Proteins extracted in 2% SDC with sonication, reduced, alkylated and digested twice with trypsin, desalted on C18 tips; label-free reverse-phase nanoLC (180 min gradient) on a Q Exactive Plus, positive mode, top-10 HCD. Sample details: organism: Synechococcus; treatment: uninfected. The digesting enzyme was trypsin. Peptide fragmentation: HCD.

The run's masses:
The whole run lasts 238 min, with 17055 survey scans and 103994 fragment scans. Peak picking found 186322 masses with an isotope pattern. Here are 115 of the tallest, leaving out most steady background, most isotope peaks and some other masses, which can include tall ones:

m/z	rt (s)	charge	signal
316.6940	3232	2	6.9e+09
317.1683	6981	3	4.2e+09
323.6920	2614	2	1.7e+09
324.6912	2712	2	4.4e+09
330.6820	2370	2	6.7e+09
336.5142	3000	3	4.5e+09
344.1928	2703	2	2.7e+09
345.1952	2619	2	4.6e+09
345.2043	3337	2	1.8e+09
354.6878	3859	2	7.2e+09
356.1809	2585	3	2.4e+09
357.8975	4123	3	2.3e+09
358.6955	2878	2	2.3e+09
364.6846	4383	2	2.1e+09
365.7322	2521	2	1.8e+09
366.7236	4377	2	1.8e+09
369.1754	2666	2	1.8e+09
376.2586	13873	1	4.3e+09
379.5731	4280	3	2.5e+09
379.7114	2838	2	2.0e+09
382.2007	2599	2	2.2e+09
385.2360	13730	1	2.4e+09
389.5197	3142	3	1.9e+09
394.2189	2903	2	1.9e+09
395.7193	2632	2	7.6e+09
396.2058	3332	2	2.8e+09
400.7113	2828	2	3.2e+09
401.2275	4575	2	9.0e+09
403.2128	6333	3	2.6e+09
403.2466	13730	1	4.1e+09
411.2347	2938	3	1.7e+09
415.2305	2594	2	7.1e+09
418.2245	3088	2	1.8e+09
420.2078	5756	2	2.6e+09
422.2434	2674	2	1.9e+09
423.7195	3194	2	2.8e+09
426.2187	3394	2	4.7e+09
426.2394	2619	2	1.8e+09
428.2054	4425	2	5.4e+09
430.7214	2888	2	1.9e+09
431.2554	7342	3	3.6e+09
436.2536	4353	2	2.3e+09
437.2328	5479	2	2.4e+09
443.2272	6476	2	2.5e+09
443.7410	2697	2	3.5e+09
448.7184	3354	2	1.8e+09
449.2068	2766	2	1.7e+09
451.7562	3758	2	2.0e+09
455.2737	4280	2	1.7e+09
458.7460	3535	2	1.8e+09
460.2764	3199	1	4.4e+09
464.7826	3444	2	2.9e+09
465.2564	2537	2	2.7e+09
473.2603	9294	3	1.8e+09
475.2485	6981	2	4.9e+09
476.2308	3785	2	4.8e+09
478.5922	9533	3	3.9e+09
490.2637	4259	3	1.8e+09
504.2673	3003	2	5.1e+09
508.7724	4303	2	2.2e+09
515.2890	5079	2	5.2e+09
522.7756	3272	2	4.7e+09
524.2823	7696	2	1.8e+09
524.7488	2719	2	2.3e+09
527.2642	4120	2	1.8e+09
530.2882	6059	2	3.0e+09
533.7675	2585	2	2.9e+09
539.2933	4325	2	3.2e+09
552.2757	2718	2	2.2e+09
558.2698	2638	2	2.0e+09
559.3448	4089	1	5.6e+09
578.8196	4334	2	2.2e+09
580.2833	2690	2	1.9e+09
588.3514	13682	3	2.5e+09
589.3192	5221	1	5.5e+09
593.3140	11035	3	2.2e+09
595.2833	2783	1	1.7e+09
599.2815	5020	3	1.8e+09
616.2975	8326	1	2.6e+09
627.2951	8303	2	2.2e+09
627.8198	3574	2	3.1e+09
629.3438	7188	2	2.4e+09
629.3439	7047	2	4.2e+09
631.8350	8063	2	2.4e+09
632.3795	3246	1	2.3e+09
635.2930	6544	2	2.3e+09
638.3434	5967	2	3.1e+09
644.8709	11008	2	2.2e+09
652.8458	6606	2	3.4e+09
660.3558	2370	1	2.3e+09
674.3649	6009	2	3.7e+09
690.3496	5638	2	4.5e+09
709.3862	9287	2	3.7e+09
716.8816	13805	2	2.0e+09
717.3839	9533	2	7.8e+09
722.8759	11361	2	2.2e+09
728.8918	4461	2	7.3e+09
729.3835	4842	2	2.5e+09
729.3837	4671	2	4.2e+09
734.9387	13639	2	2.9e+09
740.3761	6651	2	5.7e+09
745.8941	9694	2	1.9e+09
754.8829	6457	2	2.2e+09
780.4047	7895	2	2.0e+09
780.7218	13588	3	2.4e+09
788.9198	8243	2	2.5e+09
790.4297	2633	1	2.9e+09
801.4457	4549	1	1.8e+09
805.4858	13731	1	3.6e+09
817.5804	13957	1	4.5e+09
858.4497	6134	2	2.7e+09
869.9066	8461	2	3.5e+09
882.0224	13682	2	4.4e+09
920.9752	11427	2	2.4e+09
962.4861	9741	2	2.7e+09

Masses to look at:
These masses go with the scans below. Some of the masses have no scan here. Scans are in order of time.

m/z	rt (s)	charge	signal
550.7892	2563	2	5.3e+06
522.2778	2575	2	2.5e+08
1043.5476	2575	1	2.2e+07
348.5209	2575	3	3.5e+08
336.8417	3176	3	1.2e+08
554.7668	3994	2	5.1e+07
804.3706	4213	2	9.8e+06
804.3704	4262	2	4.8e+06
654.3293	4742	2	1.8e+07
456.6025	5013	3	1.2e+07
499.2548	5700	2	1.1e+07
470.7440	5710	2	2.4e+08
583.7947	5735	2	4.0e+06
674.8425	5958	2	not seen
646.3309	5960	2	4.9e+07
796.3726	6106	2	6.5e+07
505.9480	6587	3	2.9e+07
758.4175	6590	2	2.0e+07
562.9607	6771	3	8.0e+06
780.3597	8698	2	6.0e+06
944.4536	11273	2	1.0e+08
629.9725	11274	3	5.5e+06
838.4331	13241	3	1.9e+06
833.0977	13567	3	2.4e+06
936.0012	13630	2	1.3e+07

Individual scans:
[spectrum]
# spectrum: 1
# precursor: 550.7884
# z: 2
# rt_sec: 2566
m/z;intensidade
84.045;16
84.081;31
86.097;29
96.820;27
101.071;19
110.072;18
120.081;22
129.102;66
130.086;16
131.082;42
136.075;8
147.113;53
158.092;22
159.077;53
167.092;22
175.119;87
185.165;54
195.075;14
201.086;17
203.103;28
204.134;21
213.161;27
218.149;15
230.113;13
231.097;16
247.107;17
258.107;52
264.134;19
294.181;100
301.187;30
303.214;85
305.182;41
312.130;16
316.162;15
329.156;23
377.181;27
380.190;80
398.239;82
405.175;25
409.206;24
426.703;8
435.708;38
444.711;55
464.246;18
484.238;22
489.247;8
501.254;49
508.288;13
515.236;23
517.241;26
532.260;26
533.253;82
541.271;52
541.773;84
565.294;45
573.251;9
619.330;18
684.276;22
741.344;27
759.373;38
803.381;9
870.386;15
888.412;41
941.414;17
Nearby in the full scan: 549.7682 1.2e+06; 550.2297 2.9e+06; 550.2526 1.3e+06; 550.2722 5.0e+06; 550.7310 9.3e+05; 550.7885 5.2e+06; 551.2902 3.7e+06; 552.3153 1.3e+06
Proposed peptides:
* VLEH[Carbamidomethyl]TTTSR [medium]
Annotation: 175.119 is y1+, 380.190 is y6++, 444.711 is y7++, 185.165 is a2+, 501.254 is y8++, 565.294 is y5+, 888.412 is y7+, 759.373 is y6+, 435.708 is y7-H2O++, 86.097 is imm L/I, 213.161 is b2+, 158.092 is y1-NH3+, 464.246 is y4+, 110.072 is imm H, 84.045 is imm E-H2O

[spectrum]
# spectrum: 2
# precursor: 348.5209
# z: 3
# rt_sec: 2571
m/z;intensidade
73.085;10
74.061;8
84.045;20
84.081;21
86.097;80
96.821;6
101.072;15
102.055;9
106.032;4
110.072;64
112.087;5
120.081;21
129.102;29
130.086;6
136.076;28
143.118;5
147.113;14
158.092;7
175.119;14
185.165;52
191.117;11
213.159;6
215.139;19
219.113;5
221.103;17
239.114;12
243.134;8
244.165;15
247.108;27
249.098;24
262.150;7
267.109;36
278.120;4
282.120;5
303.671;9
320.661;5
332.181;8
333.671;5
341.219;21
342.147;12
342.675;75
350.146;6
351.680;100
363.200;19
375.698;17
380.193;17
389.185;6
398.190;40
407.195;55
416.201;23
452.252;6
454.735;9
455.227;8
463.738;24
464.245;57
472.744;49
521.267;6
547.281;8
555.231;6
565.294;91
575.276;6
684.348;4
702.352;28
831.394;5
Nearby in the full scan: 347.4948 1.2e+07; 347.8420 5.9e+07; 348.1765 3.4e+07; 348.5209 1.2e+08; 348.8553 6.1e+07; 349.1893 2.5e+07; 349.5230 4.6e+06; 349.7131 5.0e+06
Proposed peptides:
* VLEHTTTSR [high]
Annotation: 351.680 is y6++, 565.294 is y5+, 86.097 is imm L/I, 342.675 is y6-H2O++, 110.072 is imm H, 464.245 is y4+, 407.195 is y7-H2O++, 185.165 is a2+, 472.744 is y8++, 267.109 is int(EH), 702.352 is y6+, 249.098 is int(EH-H2O), 463.738 is y8-H2O++, 416.201 is y7++, 84.045 is imm E-H2O, 215.139 is int(LE-CO), 363.200 is y3+, 380.193 is int(LEH), 221.103 is int(HT-H2O), 175.119 is y1+, 239.114 is int(HT), 102.055 is imm E, 243.134 is int(LE), 74.061 is imm T, 547.281 is y5-H2O+, 262.150 is y2+, 158.092 is y1-NH3+, 213.159 is b2+, 112.087 is imm R-NH3, 831.394 is y7+, 684.348 is y6-H2O+

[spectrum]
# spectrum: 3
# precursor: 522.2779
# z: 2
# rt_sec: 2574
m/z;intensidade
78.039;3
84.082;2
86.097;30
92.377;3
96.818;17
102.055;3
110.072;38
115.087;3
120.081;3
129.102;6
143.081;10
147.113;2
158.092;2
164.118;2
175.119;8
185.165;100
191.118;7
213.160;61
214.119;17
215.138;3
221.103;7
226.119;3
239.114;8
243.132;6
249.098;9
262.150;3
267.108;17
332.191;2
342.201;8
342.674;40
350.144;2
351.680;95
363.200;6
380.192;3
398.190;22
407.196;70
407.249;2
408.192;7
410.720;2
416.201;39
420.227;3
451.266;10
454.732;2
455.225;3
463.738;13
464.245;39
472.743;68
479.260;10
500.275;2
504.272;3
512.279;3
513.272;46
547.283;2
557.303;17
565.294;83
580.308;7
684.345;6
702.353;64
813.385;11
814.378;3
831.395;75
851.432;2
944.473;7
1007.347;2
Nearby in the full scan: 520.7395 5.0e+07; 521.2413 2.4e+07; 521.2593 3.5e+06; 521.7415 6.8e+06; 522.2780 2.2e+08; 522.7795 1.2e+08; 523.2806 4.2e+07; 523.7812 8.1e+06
The same neutral mass as scan 2, at another charge and at about the same time. Shared peaks include that scan's y3+, y4+, y5+, y6+, y6++, y7+, y7++ and y8++.
Proposed peptides:
* VLEHTTTSR [high]
Annotation: 185.165 is a2+, 351.680 is y6++, 565.294 is y5+, 831.395 is y7+, 407.196 is y7-H2O++, 472.743 is y8++, 702.353 is y6+, 213.160 is b2+, 513.272 is p-H2O++, 342.674 is y6-H2O++, 464.245 is y4+, 416.201 is y7++, 110.072 is imm H, 86.097 is imm L/I, 267.108 is int(EH), 463.738 is y8-H2O++, 813.385 is y7-H2O+, 451.266 is a4+, 479.260 is b4+, 249.098 is int(EH-H2O), 239.114 is int(HT), 342.201 is b3+, 175.119 is y1+, 221.103 is int(HT-H2O), 580.308 is b5+, 944.473 is y8+, 363.200 is y3+, 684.345 is y6-H2O+, 243.132 is int(LE), 102.055 is imm E, 215.138 is int(LE-CO), 380.192 is int(LEH), 262.150 is y2+, 547.283 is y5-H2O+, 851.432 is b8-H2O+, 158.092 is y1-NH3+

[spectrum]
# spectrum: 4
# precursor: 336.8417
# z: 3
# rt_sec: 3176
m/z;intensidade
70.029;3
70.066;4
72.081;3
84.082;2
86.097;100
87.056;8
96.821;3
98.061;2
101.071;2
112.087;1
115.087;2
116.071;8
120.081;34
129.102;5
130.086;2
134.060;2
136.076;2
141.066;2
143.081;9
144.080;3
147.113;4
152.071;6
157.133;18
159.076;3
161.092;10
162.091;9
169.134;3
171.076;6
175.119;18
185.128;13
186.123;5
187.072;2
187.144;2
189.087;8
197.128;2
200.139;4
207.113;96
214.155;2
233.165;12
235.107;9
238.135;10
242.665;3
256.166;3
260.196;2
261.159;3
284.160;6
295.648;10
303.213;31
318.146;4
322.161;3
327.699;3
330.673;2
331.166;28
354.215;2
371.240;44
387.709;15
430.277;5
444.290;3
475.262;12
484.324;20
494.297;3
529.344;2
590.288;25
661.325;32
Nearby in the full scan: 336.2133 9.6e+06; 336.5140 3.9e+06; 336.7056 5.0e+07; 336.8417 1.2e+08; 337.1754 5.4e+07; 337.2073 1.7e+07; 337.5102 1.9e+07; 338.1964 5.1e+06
Proposed peptides: none found

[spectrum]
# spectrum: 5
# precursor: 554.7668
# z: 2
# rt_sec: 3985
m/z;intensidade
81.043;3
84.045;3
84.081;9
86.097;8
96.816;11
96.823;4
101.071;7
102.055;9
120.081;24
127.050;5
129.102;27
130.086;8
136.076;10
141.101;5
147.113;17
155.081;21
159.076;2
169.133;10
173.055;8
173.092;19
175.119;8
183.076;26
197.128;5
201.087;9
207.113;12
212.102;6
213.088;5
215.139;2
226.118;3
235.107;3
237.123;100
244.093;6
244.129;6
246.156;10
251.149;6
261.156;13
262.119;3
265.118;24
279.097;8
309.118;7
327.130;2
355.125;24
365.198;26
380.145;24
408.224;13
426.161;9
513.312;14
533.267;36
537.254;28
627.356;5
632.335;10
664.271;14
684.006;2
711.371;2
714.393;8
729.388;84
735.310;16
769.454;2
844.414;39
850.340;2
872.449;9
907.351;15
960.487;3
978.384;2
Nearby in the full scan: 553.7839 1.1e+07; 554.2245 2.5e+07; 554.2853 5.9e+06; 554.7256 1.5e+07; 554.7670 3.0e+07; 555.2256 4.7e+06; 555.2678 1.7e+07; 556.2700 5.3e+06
Proposed peptides:
* TYDPVGTEAR [high]
Annotation: 237.123 is a2+, 729.388 is y7+, 844.414 is y8+, 533.267 is y5+, 365.198 is y7++, 183.076 is int(EA-H2O), 265.118 is b2+, 380.145 is b3+, 173.092 is int(EA-CO), 632.335 is y6+, 136.076 is imm Y, 169.133 is int(PV-CO), 246.156 is y2+, 102.055 is imm E, 201.087 is int(EA), 279.097 is int(YD), 175.119 is y1+, 197.128 is int(PV), 213.088 is int(DP), 84.045 is imm E-H2O, 711.371 is y7-H2O+, 159.076 is int(GT)

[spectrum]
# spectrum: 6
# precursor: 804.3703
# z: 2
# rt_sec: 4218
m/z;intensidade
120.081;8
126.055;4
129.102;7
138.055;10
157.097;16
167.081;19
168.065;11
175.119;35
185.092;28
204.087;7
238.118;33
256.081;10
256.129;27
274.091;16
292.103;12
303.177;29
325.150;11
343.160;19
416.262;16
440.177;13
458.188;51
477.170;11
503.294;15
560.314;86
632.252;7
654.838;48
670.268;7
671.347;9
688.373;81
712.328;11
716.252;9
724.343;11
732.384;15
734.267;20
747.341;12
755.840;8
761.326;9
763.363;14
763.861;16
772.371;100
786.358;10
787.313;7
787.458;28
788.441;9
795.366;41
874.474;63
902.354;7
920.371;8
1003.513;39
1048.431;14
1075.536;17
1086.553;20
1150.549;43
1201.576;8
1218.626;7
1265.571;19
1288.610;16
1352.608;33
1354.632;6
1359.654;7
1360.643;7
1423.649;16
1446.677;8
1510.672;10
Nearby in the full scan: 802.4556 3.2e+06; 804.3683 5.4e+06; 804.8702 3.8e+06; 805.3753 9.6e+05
Proposed peptides:
* PSASDM[Oxidation]ESVQGSIQR [high]
Annotation: 772.371 is p-CH4SO++, 560.314 is y5+, 688.373 is y6+, 874.474 is y8+, 458.188 is b5+, 1150.549 is y10+, 795.366 is p-H2O++, 1003.513 is y9+, 175.119 is y1+, 1352.608 is y12+, 238.118 is b3-H2O+, 303.177 is y2+, 185.092 is b2+, 256.129 is b3+, 734.267 is b7+, 1086.553 is y10-CH4SO+, 1265.571 is y11+, 343.160 is b4+, 167.081 is b2-H2O+, 1423.649 is y13+, 1288.610 is y12-CH4SO+, 157.097 is a2+, 416.262 is y3+, 503.294 is y4+, 1048.431 is b10+, 440.177 is b5-H2O+, 325.150 is b4-H2O+, 712.328 is y13++, 1510.672 is y14+, 716.252 is b7-H2O+, 671.347 is y6-NH3+, 920.371 is b9+, 755.840 is y14++, 1446.677 is y14-CH4SO+, 1201.576 is y11-CH4SO+, 670.268 is b7-CH4SO+, 902.354 is b9-H2O+, 1359.654 is y13-CH4SO+

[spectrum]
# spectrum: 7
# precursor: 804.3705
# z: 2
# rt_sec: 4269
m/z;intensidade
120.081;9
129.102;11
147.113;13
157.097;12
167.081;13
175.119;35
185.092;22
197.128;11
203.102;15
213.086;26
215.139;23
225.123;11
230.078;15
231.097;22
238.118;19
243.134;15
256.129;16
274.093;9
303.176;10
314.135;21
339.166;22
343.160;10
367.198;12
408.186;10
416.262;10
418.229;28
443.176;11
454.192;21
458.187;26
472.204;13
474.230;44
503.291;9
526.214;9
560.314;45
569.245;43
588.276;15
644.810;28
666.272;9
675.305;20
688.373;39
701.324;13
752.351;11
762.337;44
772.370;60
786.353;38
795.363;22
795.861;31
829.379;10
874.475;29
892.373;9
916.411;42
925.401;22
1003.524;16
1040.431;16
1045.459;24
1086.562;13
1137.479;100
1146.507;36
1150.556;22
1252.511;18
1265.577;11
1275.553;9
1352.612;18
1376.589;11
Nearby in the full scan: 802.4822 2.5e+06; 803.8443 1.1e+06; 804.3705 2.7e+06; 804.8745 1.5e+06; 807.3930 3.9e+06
The same precursor as scan 6. Recurring here: scan 6's y4+, y5+, y6+, y8+, y9+, y10+, y11+ and y12+.
Proposed peptides:
* PSASDM[Oxidation]ESVQGSIQR [high]
Annotation: 772.370 is p-CH4SO++, 560.314 is y5+, 688.373 is y6+, 175.119 is y1+, 795.861 is p-NH3++, 874.475 is y8+, 458.187 is b5+, 185.092 is b2+, 795.363 is p-H2O++, 1150.556 is y10+, 238.118 is b3-H2O+, 1352.612 is y12+, 1003.524 is y9+, 256.129 is b3+, 167.081 is b2-H2O+, 157.097 is a2+, 1265.577 is y11+, 303.176 is y2+, 343.160 is b4+, 416.262 is y3+, 503.291 is y4+

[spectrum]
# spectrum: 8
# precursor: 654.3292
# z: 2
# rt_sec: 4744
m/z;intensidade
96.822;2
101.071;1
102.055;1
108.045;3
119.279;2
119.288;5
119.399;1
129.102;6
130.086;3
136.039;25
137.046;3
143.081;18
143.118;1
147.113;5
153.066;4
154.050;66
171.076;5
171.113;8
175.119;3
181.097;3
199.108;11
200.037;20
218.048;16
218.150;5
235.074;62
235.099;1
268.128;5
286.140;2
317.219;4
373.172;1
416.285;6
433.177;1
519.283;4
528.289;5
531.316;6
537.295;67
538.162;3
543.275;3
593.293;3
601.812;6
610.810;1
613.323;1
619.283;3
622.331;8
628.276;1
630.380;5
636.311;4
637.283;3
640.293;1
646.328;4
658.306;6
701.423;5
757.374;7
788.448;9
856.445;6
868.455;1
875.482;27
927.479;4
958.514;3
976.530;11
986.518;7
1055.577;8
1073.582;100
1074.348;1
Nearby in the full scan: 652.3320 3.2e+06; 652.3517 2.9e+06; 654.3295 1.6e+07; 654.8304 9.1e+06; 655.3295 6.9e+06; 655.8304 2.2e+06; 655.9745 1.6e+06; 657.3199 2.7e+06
Proposed peptides:
* SM[Oxidation]PTSSAVDVVAK [high]
Annotation: 1073.582 is y11+, 537.295 is y11++, 235.074 is b2+, 875.482 is y9+, 976.530 is y10+, 199.108 is int(PT), 788.448 is y8+, 171.113 is int(AV), 622.331 is p-CH4SO++, 1055.577 is y11-H2O+, 416.285 is y4+, 531.316 is y5+, 601.812 is y12-H2O++, 129.102 is y1-H2O+, 528.289 is y11-H2O++, 147.113 is y1+, 630.380 is y6+, 268.128 is b3-CH4SO+, 218.150 is y2+, 701.423 is y7+, 171.076 is b2-CH4SO+, 317.219 is y3+, 543.275 is int(PTSSAV), 181.097 is int(PT-H2O), 958.514 is y10-H2O+, 130.086 is y1-NH3+, 286.140 is int(PTS), 373.172 is int(PTSS), 433.177 is b4+, 610.810 is y12++, 143.118 is int(AV-CO)

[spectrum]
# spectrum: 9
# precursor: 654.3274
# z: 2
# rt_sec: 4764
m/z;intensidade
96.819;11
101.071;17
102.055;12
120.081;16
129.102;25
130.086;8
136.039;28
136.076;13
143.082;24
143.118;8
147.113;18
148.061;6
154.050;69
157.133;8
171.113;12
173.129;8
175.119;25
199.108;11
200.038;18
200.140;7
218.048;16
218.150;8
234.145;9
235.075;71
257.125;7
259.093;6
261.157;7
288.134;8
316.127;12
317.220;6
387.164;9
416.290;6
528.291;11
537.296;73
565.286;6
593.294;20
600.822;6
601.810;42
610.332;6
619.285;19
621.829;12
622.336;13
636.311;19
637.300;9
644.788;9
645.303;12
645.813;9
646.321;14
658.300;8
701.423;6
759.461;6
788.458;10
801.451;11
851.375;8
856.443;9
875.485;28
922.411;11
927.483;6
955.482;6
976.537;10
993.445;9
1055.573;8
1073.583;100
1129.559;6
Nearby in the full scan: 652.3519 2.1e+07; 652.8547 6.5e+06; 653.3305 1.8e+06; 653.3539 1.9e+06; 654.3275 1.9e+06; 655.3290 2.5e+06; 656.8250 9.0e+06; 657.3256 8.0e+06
Same precursor as scan 8 and at about the same time. The peaks in common include that scan's y3+, y4+, y7+, y8+, y9+, y10+, y11+ and y11++.
Proposed peptides:
* SM[Oxidation]PTSSAVDVVAK [high]
Annotation: 1073.583 is y11+, 537.296 is y11++, 235.075 is b2+, 601.810 is y12-H2O++, 875.485 is y9+, 129.102 is y1-H2O+, 147.113 is y1+, 646.321 is p-NH3++ isotope, 622.336 is p-CH4SO++, 171.113 is int(AV), 199.108 is int(PT), 528.291 is y11-H2O++, 976.537 is y10+, 788.458 is y8+, 645.813 is p-NH3++, 130.086 is y1-NH3+, 143.118 is int(AV-CO), 218.150 is y2+, 1055.573 is y11-H2O+, 200.140 is y2-H2O+, 416.290 is y4+, 701.423 is y7+, 317.220 is y3+

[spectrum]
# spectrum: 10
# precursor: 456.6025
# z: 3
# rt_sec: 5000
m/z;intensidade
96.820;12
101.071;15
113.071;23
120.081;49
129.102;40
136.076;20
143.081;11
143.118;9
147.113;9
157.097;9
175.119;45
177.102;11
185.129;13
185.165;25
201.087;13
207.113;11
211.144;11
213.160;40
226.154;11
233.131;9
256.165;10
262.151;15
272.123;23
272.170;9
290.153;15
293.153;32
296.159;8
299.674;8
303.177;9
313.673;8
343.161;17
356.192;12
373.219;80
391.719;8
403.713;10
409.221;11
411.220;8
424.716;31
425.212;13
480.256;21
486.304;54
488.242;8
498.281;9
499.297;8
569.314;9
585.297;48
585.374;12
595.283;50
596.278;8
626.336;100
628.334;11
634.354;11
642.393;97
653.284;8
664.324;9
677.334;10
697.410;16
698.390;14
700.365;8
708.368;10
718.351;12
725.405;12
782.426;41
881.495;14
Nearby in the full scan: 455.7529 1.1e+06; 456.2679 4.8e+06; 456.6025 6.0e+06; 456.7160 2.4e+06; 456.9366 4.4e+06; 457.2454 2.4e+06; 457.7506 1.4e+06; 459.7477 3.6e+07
Proposed peptides:
* RQVGGAGVGVLPTR with an M+1 precursor [high]
Annotation: 626.336 is b7+, 642.393 is y6+, 373.219 is y3+, 486.304 is y4+, 175.119 is y1+, 782.426 is b9+, 697.410 is a8+, 101.071 is imm Q, 881.495 is b10+, 725.405 is b8+, 585.374 is y5+, 356.192 is y3-NH3+, 256.165 is int(VGV), 569.314 is b6+, 498.281 is b5+, 313.673 is b7++, 391.719 is b9++

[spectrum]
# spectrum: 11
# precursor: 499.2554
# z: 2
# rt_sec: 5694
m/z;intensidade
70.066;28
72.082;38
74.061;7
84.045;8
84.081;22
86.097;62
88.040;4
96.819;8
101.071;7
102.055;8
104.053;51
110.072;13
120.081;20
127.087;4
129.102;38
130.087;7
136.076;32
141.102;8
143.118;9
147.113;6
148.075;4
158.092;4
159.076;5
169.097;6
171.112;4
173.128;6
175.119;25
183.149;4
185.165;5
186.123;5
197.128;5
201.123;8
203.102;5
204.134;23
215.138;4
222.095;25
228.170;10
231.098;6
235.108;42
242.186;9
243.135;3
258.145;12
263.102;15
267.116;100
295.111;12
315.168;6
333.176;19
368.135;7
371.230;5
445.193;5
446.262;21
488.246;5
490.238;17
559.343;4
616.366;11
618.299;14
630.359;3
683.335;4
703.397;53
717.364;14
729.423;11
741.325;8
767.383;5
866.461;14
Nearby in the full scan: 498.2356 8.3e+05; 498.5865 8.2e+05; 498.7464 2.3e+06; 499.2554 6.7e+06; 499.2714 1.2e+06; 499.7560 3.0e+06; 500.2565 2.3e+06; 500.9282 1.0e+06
Proposed peptides:
* MYSGILE[Carbamidomethyl]K [medium]
Annotation: 267.116 is a2+, 86.097 is imm L/I, 703.397 is y6+, 104.053 is imm M, 129.102 is y1-H2O+, 136.076 is imm Y, 84.081 is imm K-NH3, 446.262 is y3+, 333.176 is y2+, 866.461 is y7+, 295.111 is b2+, 258.145 is int(SGI), 616.366 is y5+, 143.118 is int(GI-CO), 130.087 is y1-NH3+, 315.168 is y2-H2O+, 147.113 is y1+, 371.230 is int(SGIL), 171.112 is int(GI), 559.343 is y4+

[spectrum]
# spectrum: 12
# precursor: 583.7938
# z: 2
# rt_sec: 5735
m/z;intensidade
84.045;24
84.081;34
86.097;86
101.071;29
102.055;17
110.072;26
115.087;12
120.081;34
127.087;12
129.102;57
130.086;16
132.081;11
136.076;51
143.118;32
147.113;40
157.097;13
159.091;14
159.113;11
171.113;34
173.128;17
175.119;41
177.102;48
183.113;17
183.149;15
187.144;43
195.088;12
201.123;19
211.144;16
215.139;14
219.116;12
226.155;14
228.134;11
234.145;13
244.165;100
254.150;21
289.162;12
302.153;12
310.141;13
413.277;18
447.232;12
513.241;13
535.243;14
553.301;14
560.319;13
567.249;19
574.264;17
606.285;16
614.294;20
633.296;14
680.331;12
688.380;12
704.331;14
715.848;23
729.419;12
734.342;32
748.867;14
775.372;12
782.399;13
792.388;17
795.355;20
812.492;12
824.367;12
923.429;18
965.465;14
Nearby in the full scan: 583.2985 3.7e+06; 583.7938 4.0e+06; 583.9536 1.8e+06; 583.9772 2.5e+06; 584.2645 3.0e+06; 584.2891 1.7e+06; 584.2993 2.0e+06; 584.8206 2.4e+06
Proposed peptides:
* TPWQTPPDPK [high]
Annotation: 244.165 is y2+, 129.102 is y1-H2O+, 147.113 is y1+, 84.081 is imm K-NH3, 171.113 is a2+, 101.071 is imm Q, 84.045 is imm Q-NH3, 614.294 is b5+, 923.429 is b8+, 130.086 is y1-NH3+, 226.155 is y2-H2O+, 553.301 is y5+, 159.091 is imm W, 513.241 is b4+, 782.399 is y7+

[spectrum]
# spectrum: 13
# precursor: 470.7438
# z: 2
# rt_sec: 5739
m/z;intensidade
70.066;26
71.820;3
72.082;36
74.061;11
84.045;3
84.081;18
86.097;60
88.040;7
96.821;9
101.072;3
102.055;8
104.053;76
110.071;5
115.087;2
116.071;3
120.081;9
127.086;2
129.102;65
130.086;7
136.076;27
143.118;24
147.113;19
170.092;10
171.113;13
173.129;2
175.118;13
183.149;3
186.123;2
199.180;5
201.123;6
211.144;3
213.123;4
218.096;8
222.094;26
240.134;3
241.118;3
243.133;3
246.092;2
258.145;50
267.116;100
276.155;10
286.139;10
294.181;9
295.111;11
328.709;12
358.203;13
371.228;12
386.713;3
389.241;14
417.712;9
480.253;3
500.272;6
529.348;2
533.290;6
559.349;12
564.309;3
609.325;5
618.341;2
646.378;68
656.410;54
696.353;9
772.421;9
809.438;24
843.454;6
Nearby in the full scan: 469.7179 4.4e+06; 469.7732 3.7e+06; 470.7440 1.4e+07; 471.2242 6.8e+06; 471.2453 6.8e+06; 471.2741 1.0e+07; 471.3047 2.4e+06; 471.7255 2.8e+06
Proposed peptides:
* MYSGILEK [high]
Annotation: 267.116 is a2+, 104.053 is imm M, 646.378 is y6+, 129.102 is y1-H2O+, 86.097 is imm L/I, 258.145 is y2-H2O+, 136.076 is imm Y, 809.438 is y7+, 143.118 is int(GI-CO), 147.113 is y1+, 84.081 is imm K-NH3, 389.241 is y3+, 171.113 is int(GI), 559.349 is y5+, 371.228 is y3-H2O+, 295.111 is b2+, 276.155 is y2+, 102.055 is imm E, 130.086 is y1-NH3+, 84.045 is imm E-H2O, 243.133 is int(LE)

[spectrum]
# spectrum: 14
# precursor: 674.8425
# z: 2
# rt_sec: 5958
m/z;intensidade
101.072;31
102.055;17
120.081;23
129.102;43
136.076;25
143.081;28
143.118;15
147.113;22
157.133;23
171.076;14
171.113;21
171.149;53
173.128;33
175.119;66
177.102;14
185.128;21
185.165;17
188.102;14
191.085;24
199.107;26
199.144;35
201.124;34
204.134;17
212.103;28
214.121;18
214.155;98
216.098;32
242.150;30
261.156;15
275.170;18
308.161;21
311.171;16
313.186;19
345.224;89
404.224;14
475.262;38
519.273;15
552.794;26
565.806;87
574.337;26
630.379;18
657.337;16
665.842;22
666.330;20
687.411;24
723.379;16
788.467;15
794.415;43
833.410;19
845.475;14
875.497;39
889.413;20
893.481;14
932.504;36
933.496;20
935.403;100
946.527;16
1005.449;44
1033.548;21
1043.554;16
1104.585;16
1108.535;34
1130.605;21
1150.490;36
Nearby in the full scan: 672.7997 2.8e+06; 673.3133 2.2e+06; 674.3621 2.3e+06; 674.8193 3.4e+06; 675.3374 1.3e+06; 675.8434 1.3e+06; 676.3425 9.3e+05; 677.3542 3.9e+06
Proposed peptides:
* SMPTSSAVD[Carbamidomethyl]VVAK [low]
* SMPTSSAVDVVAK[Carbamidomethyl] [very low]
Too few site-determining ions to place the modification firmly.
Annotation for the leading candidate: 565.806 is y11++, 129.102 is y1-H2O+, 932.504 is y9+, 201.124 is y2-NH3+, 191.085 is a2+, 147.113 is y1+, 665.842 is p-H2O++, 1033.548 is y10+, 1130.605 is y11+, 666.330 is p-NH3++, 845.475 is y8+

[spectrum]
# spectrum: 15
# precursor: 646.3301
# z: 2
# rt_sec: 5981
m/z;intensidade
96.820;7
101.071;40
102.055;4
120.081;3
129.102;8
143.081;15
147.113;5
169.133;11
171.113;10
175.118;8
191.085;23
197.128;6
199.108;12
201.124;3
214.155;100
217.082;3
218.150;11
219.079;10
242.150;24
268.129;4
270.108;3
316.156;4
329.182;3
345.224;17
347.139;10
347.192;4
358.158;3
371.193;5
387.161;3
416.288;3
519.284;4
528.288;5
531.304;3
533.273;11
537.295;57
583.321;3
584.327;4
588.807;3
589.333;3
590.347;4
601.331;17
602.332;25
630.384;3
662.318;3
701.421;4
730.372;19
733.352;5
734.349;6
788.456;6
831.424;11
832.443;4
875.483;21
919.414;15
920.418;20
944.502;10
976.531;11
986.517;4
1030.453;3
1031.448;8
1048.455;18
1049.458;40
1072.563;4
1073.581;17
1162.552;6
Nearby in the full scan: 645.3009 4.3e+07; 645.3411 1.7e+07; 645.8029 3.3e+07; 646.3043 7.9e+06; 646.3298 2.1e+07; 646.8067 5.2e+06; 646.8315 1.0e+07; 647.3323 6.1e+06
Against scan 9, this peptide measures about 15.99 Da lighter. Recurring here: that scan's y2+, y4+, y7+, y8+, y9+, y10+, y11+ and y11++. Moved by the same mass: that scan's b2+ to 219.079.
Proposed peptides:
* SMPTSSAVDVVAK [high]
Annotation: 537.295 is y11++, 191.085 is a2+, 875.483 is y9+, 1073.581 is y11+, 976.531 is y10+, 218.150 is y2+, 219.079 is b2+, 129.102 is y1-H2O+, 788.456 is y8+, 147.113 is y1+, 528.288 is y11-H2O++, 701.421 is y7+, 416.288 is y4+, 630.384 is y6+, 201.124 is y2-NH3+

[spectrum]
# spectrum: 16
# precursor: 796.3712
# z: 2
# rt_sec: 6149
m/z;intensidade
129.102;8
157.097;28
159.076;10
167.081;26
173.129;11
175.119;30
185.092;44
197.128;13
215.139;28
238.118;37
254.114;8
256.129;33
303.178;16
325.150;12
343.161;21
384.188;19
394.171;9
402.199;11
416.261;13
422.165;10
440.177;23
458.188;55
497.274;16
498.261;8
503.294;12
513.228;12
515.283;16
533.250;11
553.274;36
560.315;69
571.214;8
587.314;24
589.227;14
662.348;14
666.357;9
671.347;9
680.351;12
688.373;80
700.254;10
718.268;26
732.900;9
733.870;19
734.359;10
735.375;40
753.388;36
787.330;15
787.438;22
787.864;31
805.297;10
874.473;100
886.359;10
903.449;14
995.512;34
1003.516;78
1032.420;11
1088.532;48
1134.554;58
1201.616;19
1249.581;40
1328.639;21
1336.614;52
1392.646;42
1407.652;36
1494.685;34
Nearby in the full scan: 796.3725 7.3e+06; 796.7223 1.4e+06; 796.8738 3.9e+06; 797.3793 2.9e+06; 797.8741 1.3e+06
Against scan 6, this peptide measures about 16.00 Da lighter. Shared peaks include scan 6's y1+, y2+, y3+, y4+, y5+, y6+, y8+ and y9+. Moved by the same mass: scan 6's b7+ to 718.268, b10+ to 1032.420, y10+ to 1134.554, y11+ to 1249.581, y12+ to 1336.614.
Proposed peptides:
* PSASDMESVQGSIQR [high]
Annotation: 874.473 is y8+, 688.373 is y6+, 1003.516 is y9+, 560.315 is y5+, 1134.554 is y10+, 458.188 is b5+, 1336.614 is y12+, 185.092 is b2+, 1249.581 is y11+, 238.118 is b3-H2O+, 1407.652 is y13+, 1494.685 is y14+, 256.129 is b3+, 787.864 is p-NH3++, 175.119 is y1+, 157.097 is a2+, 167.081 is b2-H2O+, 718.268 is b7+, 440.177 is b5-H2O+, 787.438 is y7+, 343.161 is b4+, 303.178 is y2+, 589.227 is b6+, 416.261 is y3+, 325.150 is b4-H2O+, 503.294 is y4+, 1032.420 is b10+, 886.359 is b9-H2O+, 805.297 is b8+, 159.076 is int(SA), 700.254 is b7-H2O+, 671.347 is y6-NH3+, 571.214 is b6-H2O+

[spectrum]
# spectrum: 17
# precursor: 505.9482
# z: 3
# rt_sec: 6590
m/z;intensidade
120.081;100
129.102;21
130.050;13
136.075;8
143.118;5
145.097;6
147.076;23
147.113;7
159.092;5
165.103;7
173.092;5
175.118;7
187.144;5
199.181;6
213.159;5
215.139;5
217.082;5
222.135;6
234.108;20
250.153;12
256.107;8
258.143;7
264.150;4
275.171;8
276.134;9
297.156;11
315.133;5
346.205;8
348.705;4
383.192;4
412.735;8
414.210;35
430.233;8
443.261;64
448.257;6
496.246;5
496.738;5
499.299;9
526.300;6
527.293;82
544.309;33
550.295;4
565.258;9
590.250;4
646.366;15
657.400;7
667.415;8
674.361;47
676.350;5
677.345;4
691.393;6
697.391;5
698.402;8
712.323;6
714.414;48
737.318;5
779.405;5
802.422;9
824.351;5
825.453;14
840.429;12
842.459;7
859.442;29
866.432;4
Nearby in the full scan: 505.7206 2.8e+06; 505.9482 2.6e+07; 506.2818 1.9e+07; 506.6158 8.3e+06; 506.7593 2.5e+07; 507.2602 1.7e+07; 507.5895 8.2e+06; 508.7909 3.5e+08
Proposed peptides:
* RQEIFQGLTPAQK [high]
Annotation: 120.081 is imm F, 527.293 is b4+, 443.261 is y4+, 714.414 is y7+, 674.361 is b5+, 414.210 is b3+, 544.309 is y5+, 859.442 is b7+, 129.102 is y1-H2O+, 646.366 is a5+, 825.453 is y8-NH3+, 297.156 is int(PAQ), 802.422 is b6+, 499.299 is a4+, 276.134 is int(FQ), 412.735 is y8-H2O++, 346.205 is y3+, 275.171 is y2+, 258.143 is y2-NH3+, 147.113 is y1+, 222.135 is y4++, 526.300 is y5-H2O+, 697.391 is y7-NH3+, 215.139 is int(LT), 187.144 is int(LT-CO), 264.150 is b4++, 348.705 is y7-H2O++

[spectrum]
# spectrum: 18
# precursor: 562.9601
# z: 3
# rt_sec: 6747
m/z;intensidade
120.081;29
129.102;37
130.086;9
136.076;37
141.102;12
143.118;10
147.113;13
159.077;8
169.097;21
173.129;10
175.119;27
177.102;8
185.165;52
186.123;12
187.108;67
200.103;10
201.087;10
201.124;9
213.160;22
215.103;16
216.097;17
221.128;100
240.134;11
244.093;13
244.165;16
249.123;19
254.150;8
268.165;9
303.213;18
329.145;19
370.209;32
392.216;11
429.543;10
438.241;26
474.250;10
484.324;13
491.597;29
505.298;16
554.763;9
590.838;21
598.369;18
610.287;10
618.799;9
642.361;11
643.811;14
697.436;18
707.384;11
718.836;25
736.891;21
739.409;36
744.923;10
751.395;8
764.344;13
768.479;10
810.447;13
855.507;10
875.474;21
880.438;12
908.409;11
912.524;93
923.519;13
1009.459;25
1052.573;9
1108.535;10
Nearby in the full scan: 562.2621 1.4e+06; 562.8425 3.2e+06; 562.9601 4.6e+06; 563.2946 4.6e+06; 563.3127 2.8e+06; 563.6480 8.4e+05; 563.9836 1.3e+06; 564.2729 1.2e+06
Proposed peptides:
* DVYEKEIAPHLTSGK [high]
Annotation: 187.108 is a2+, 136.076 is imm Y, 129.102 is y1-H2O+, 739.409 is y7+, 370.209 is y7++, 491.597 is y13+++, 590.838 is y11++, 736.891 is y13++, 215.103 is b2+, 505.298 is y5+, 810.447 is y8+, 764.344 is b6+, 147.113 is y1+, 186.123 is y2-H2O+, 392.216 is y4+, 642.361 is y6+, 130.086 is y1-NH3+, 1052.573 is y10+

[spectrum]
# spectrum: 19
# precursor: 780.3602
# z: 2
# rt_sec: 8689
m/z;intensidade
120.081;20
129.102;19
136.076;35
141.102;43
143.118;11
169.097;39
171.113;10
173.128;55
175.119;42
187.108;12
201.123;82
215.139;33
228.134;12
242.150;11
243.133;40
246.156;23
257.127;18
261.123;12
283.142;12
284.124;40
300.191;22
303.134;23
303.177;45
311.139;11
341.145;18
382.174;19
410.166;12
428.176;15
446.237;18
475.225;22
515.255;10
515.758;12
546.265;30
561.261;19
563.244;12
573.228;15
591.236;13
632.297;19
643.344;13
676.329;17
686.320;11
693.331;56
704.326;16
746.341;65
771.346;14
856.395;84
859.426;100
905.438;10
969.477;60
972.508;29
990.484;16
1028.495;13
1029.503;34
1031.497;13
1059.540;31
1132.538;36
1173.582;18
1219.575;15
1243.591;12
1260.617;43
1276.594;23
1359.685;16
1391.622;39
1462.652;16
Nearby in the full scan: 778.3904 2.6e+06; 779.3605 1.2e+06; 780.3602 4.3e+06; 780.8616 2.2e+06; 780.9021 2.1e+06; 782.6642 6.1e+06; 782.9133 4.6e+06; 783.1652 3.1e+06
Proposed peptides:
* PADGSYLYFAGDGAR [high]
Annotation: 856.395 is y8+, 969.477 is y9+, 693.331 is y7+, 303.177 is y3+, 141.102 is a2+, 175.119 is y1+, 284.124 is b3+, 169.097 is b2+, 1391.622 is y13+, 1132.538 is y10+, 136.076 is imm Y, 546.265 is y6+, 1276.594 is y12+, 246.156 is y2+, 475.225 is y5+, 120.081 is imm F, 382.174 is int(YFA), 341.145 is b4+, 676.329 is a7+, 1462.652 is y14+, 704.326 is b7+, 1219.575 is y11+, 573.228 is b6-H2O+, 428.176 is b5+, 771.346 is p-H2O++, 591.236 is b6+, 410.166 is b5-H2O+, 563.244 is a6+, 283.142 is int(YF-CO), 686.320 is b7-H2O+, 311.139 is int(YF)

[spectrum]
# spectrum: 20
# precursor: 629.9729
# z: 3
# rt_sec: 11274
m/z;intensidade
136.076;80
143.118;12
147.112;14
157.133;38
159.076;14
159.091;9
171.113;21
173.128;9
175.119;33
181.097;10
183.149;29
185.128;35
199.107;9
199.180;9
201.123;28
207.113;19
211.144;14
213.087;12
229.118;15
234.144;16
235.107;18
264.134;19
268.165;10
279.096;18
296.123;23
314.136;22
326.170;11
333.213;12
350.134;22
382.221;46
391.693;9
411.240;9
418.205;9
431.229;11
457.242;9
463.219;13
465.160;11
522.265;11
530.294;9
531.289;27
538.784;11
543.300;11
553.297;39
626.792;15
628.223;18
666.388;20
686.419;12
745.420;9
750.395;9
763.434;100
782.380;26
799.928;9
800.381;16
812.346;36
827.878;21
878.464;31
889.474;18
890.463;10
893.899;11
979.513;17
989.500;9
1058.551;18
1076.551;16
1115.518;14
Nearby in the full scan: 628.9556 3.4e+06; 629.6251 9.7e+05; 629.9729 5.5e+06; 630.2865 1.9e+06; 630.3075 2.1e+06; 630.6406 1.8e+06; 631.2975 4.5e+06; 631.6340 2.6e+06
Proposed peptides:
* LAYDSFDPTDPLGYVSK [high]
Annotation: 763.434 is y7+, 136.076 is imm Y, 382.221 is y7++, 553.297 is y5+, 157.133 is a2+, 812.346 is b7+, 185.128 is b2+, 878.464 is y8+, 183.149 is int(PL-CO), 296.123 is int(DPT-H2O), 314.136 is int(DPT), 350.134 is int(AYD), 171.113 is int(LG), 666.388 is y6+, 207.113 is int(AY-CO), 279.096 is int(YD), 1058.551 is y10-H2O+, 235.107 is int(AY), 979.513 is y9+, 1076.551 is y10+, 234.144 is y2+, 211.144 is int(PL), 147.112 is y1+, 463.219 is b4+, 143.118 is int(LG-CO), 213.087 is int(DP), 333.213 is y3+, 326.170 is int(DPL), 431.229 is int(PLGY), 538.784 is y10++, 465.160 is int(DSFD), 268.165 is int(PLG), 181.097 is int(PT-H2O), 199.107 is int(PT), 530.294 is int(PLGYV), 745.420 is y7-H2O+

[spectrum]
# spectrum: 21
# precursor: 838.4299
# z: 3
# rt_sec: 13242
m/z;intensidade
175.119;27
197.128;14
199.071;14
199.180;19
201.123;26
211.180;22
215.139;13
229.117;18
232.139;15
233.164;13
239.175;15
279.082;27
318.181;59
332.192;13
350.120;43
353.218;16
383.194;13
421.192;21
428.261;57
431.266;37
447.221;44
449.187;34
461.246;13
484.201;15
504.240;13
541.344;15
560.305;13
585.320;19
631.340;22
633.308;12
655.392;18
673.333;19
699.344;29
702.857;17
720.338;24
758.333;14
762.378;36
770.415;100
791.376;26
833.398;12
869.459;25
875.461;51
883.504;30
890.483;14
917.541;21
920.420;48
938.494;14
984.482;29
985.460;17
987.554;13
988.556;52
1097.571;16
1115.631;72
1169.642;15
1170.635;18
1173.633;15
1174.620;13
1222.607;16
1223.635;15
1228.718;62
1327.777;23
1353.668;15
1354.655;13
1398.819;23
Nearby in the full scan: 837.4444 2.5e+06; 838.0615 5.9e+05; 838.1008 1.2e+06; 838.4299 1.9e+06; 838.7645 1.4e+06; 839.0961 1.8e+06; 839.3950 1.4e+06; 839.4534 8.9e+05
Proposed peptides:
* LGPGQM[Oxidation]VAVDLENGQLLDNWTVK [fairly high]
Annotation: 988.556 is y8+, 875.461 is y7+, 762.378 is y6+, 984.482 is b10+, 699.344 is b7+, 869.459 is b9+, 1097.571 is b11+, 1173.633 is y10+

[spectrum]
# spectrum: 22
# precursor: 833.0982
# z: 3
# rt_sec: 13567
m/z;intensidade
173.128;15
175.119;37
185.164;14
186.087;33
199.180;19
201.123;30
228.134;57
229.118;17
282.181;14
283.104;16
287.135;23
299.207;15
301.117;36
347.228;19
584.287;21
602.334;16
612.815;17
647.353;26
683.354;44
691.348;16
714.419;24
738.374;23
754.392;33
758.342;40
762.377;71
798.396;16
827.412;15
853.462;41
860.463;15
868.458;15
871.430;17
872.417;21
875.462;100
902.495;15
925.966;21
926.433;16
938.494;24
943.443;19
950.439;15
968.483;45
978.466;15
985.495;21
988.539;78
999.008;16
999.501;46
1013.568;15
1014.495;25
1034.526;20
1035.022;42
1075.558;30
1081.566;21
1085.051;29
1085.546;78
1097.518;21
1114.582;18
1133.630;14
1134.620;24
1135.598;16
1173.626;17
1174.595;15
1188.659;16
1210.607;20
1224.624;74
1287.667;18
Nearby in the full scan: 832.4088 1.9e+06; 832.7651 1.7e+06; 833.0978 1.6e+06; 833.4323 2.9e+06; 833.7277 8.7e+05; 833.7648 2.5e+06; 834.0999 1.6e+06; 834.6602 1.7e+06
Compared with scan 21, the neutral mass is about 16.00 Da lighter. The peaks in common include scan 21's y6+, y7+, y8+ and y10+. Shifted by that mass: scan 21's b7+ to 683.354, b9+ to 853.462, b10+ to 968.483, b11+ to 1081.566.
Proposed peptides:
* LGPGQMVAVDLENGQLLDNWTVK [high]
Annotation: 875.462 is y7+, 988.539 is y8+, 762.377 is y6+, 968.483 is b10+, 683.354 is b7+, 853.462 is b9+, 754.392 is b8+, 647.353 is y5+, 1081.566 is b11+, 584.287 is b6+, 1210.607 is b12+, 347.228 is y3+, 1287.667 is y11+, 1173.626 is y10+, 827.412 is p-NH3+++

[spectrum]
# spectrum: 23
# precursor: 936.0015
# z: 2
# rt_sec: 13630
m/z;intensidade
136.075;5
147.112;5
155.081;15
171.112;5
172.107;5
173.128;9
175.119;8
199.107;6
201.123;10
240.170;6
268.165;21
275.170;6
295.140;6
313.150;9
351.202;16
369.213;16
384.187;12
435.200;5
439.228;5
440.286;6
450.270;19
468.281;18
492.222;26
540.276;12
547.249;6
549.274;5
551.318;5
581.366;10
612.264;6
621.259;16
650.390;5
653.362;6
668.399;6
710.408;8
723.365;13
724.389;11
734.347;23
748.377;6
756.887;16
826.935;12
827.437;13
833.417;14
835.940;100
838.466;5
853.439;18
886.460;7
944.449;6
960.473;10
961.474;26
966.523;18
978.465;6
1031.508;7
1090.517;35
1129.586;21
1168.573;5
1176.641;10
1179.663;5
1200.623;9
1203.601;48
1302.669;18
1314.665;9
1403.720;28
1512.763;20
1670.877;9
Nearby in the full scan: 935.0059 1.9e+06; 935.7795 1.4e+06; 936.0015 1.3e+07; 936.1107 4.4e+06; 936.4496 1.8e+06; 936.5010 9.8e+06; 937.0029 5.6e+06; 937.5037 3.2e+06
Proposed peptides:
* VTPGLTVLEQVLEGC[Carbamidomethyl]GAK [high]
Annotation: 835.940 is y16++, 1203.601 is y11+, 1090.517 is y10+, 1403.720 is y13+, 961.474 is y9+, 492.222 is y5+, 734.347 is y7+, 268.165 is int(PGL), 450.270 is b5-H2O+, 1302.669 is y12+, 468.281 is b5+, 621.259 is y6+, 369.213 is int(TPGL), 155.081 is int(PG), 833.417 is y8+, 827.437 is y16-H2O++ isotope, 826.935 is y16-H2O++, 581.366 is int(PGLTVL), 201.123 is b2+, 1670.877 is y16+, 173.128 is a2+, 886.460 is y17++, 440.286 is a5+, 275.170 is y3+, 199.107 is int(TP), 944.449 is y9-NH3+, 668.399 is b7+, 650.390 is b7-H2O+, 171.112 is int(GL), 147.112 is y1+, 435.200 is y4+, 551.318 is b6-H2O+

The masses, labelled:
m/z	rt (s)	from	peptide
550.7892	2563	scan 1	VLEH[Carbamidomethyl]TTTSR (uncertain)
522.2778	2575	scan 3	VLEHTTTSR
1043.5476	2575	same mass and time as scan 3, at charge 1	VLEHTTTSR
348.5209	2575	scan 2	VLEHTTTSR
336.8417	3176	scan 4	unknown
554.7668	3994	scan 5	TYDPVGTEAR
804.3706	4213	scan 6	PSASDM[Oxidation]ESVQGSIQR
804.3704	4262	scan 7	PSASDM[Oxidation]ESVQGSIQR
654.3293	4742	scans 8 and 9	SM[Oxidation]PTSSAVDVVAK
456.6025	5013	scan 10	RQVGGAGVGVLPTR with an M+1 precursor
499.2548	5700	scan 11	MYSGILE[Carbamidomethyl]K (uncertain)
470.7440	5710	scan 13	MYSGILEK
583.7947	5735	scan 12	TPWQTPPDPK
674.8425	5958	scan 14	SMPTSSAVD[Carbamidomethyl]VVAK (only a guess)
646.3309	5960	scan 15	SMPTSSAVDVVAK
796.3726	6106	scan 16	PSASDMESVQGSIQR
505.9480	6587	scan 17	RQEIFQGLTPAQK
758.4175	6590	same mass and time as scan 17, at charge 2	RQEIFQGLTPAQK
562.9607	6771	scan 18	DVYEKEIAPHLTSGK
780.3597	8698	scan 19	PADGSYLYFAGDGAR
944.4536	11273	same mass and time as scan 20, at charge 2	LAYDSFDPTDPLGYVSK
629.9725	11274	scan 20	LAYDSFDPTDPLGYVSK
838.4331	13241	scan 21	LGPGQM[Oxidation]VAVDLENGQLLDNWTVK
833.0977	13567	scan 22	LGPGQMVAVDLENGQLLDNWTVK
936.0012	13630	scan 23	VTPGLTVLEQVLEGC[Carbamidomethyl]GAK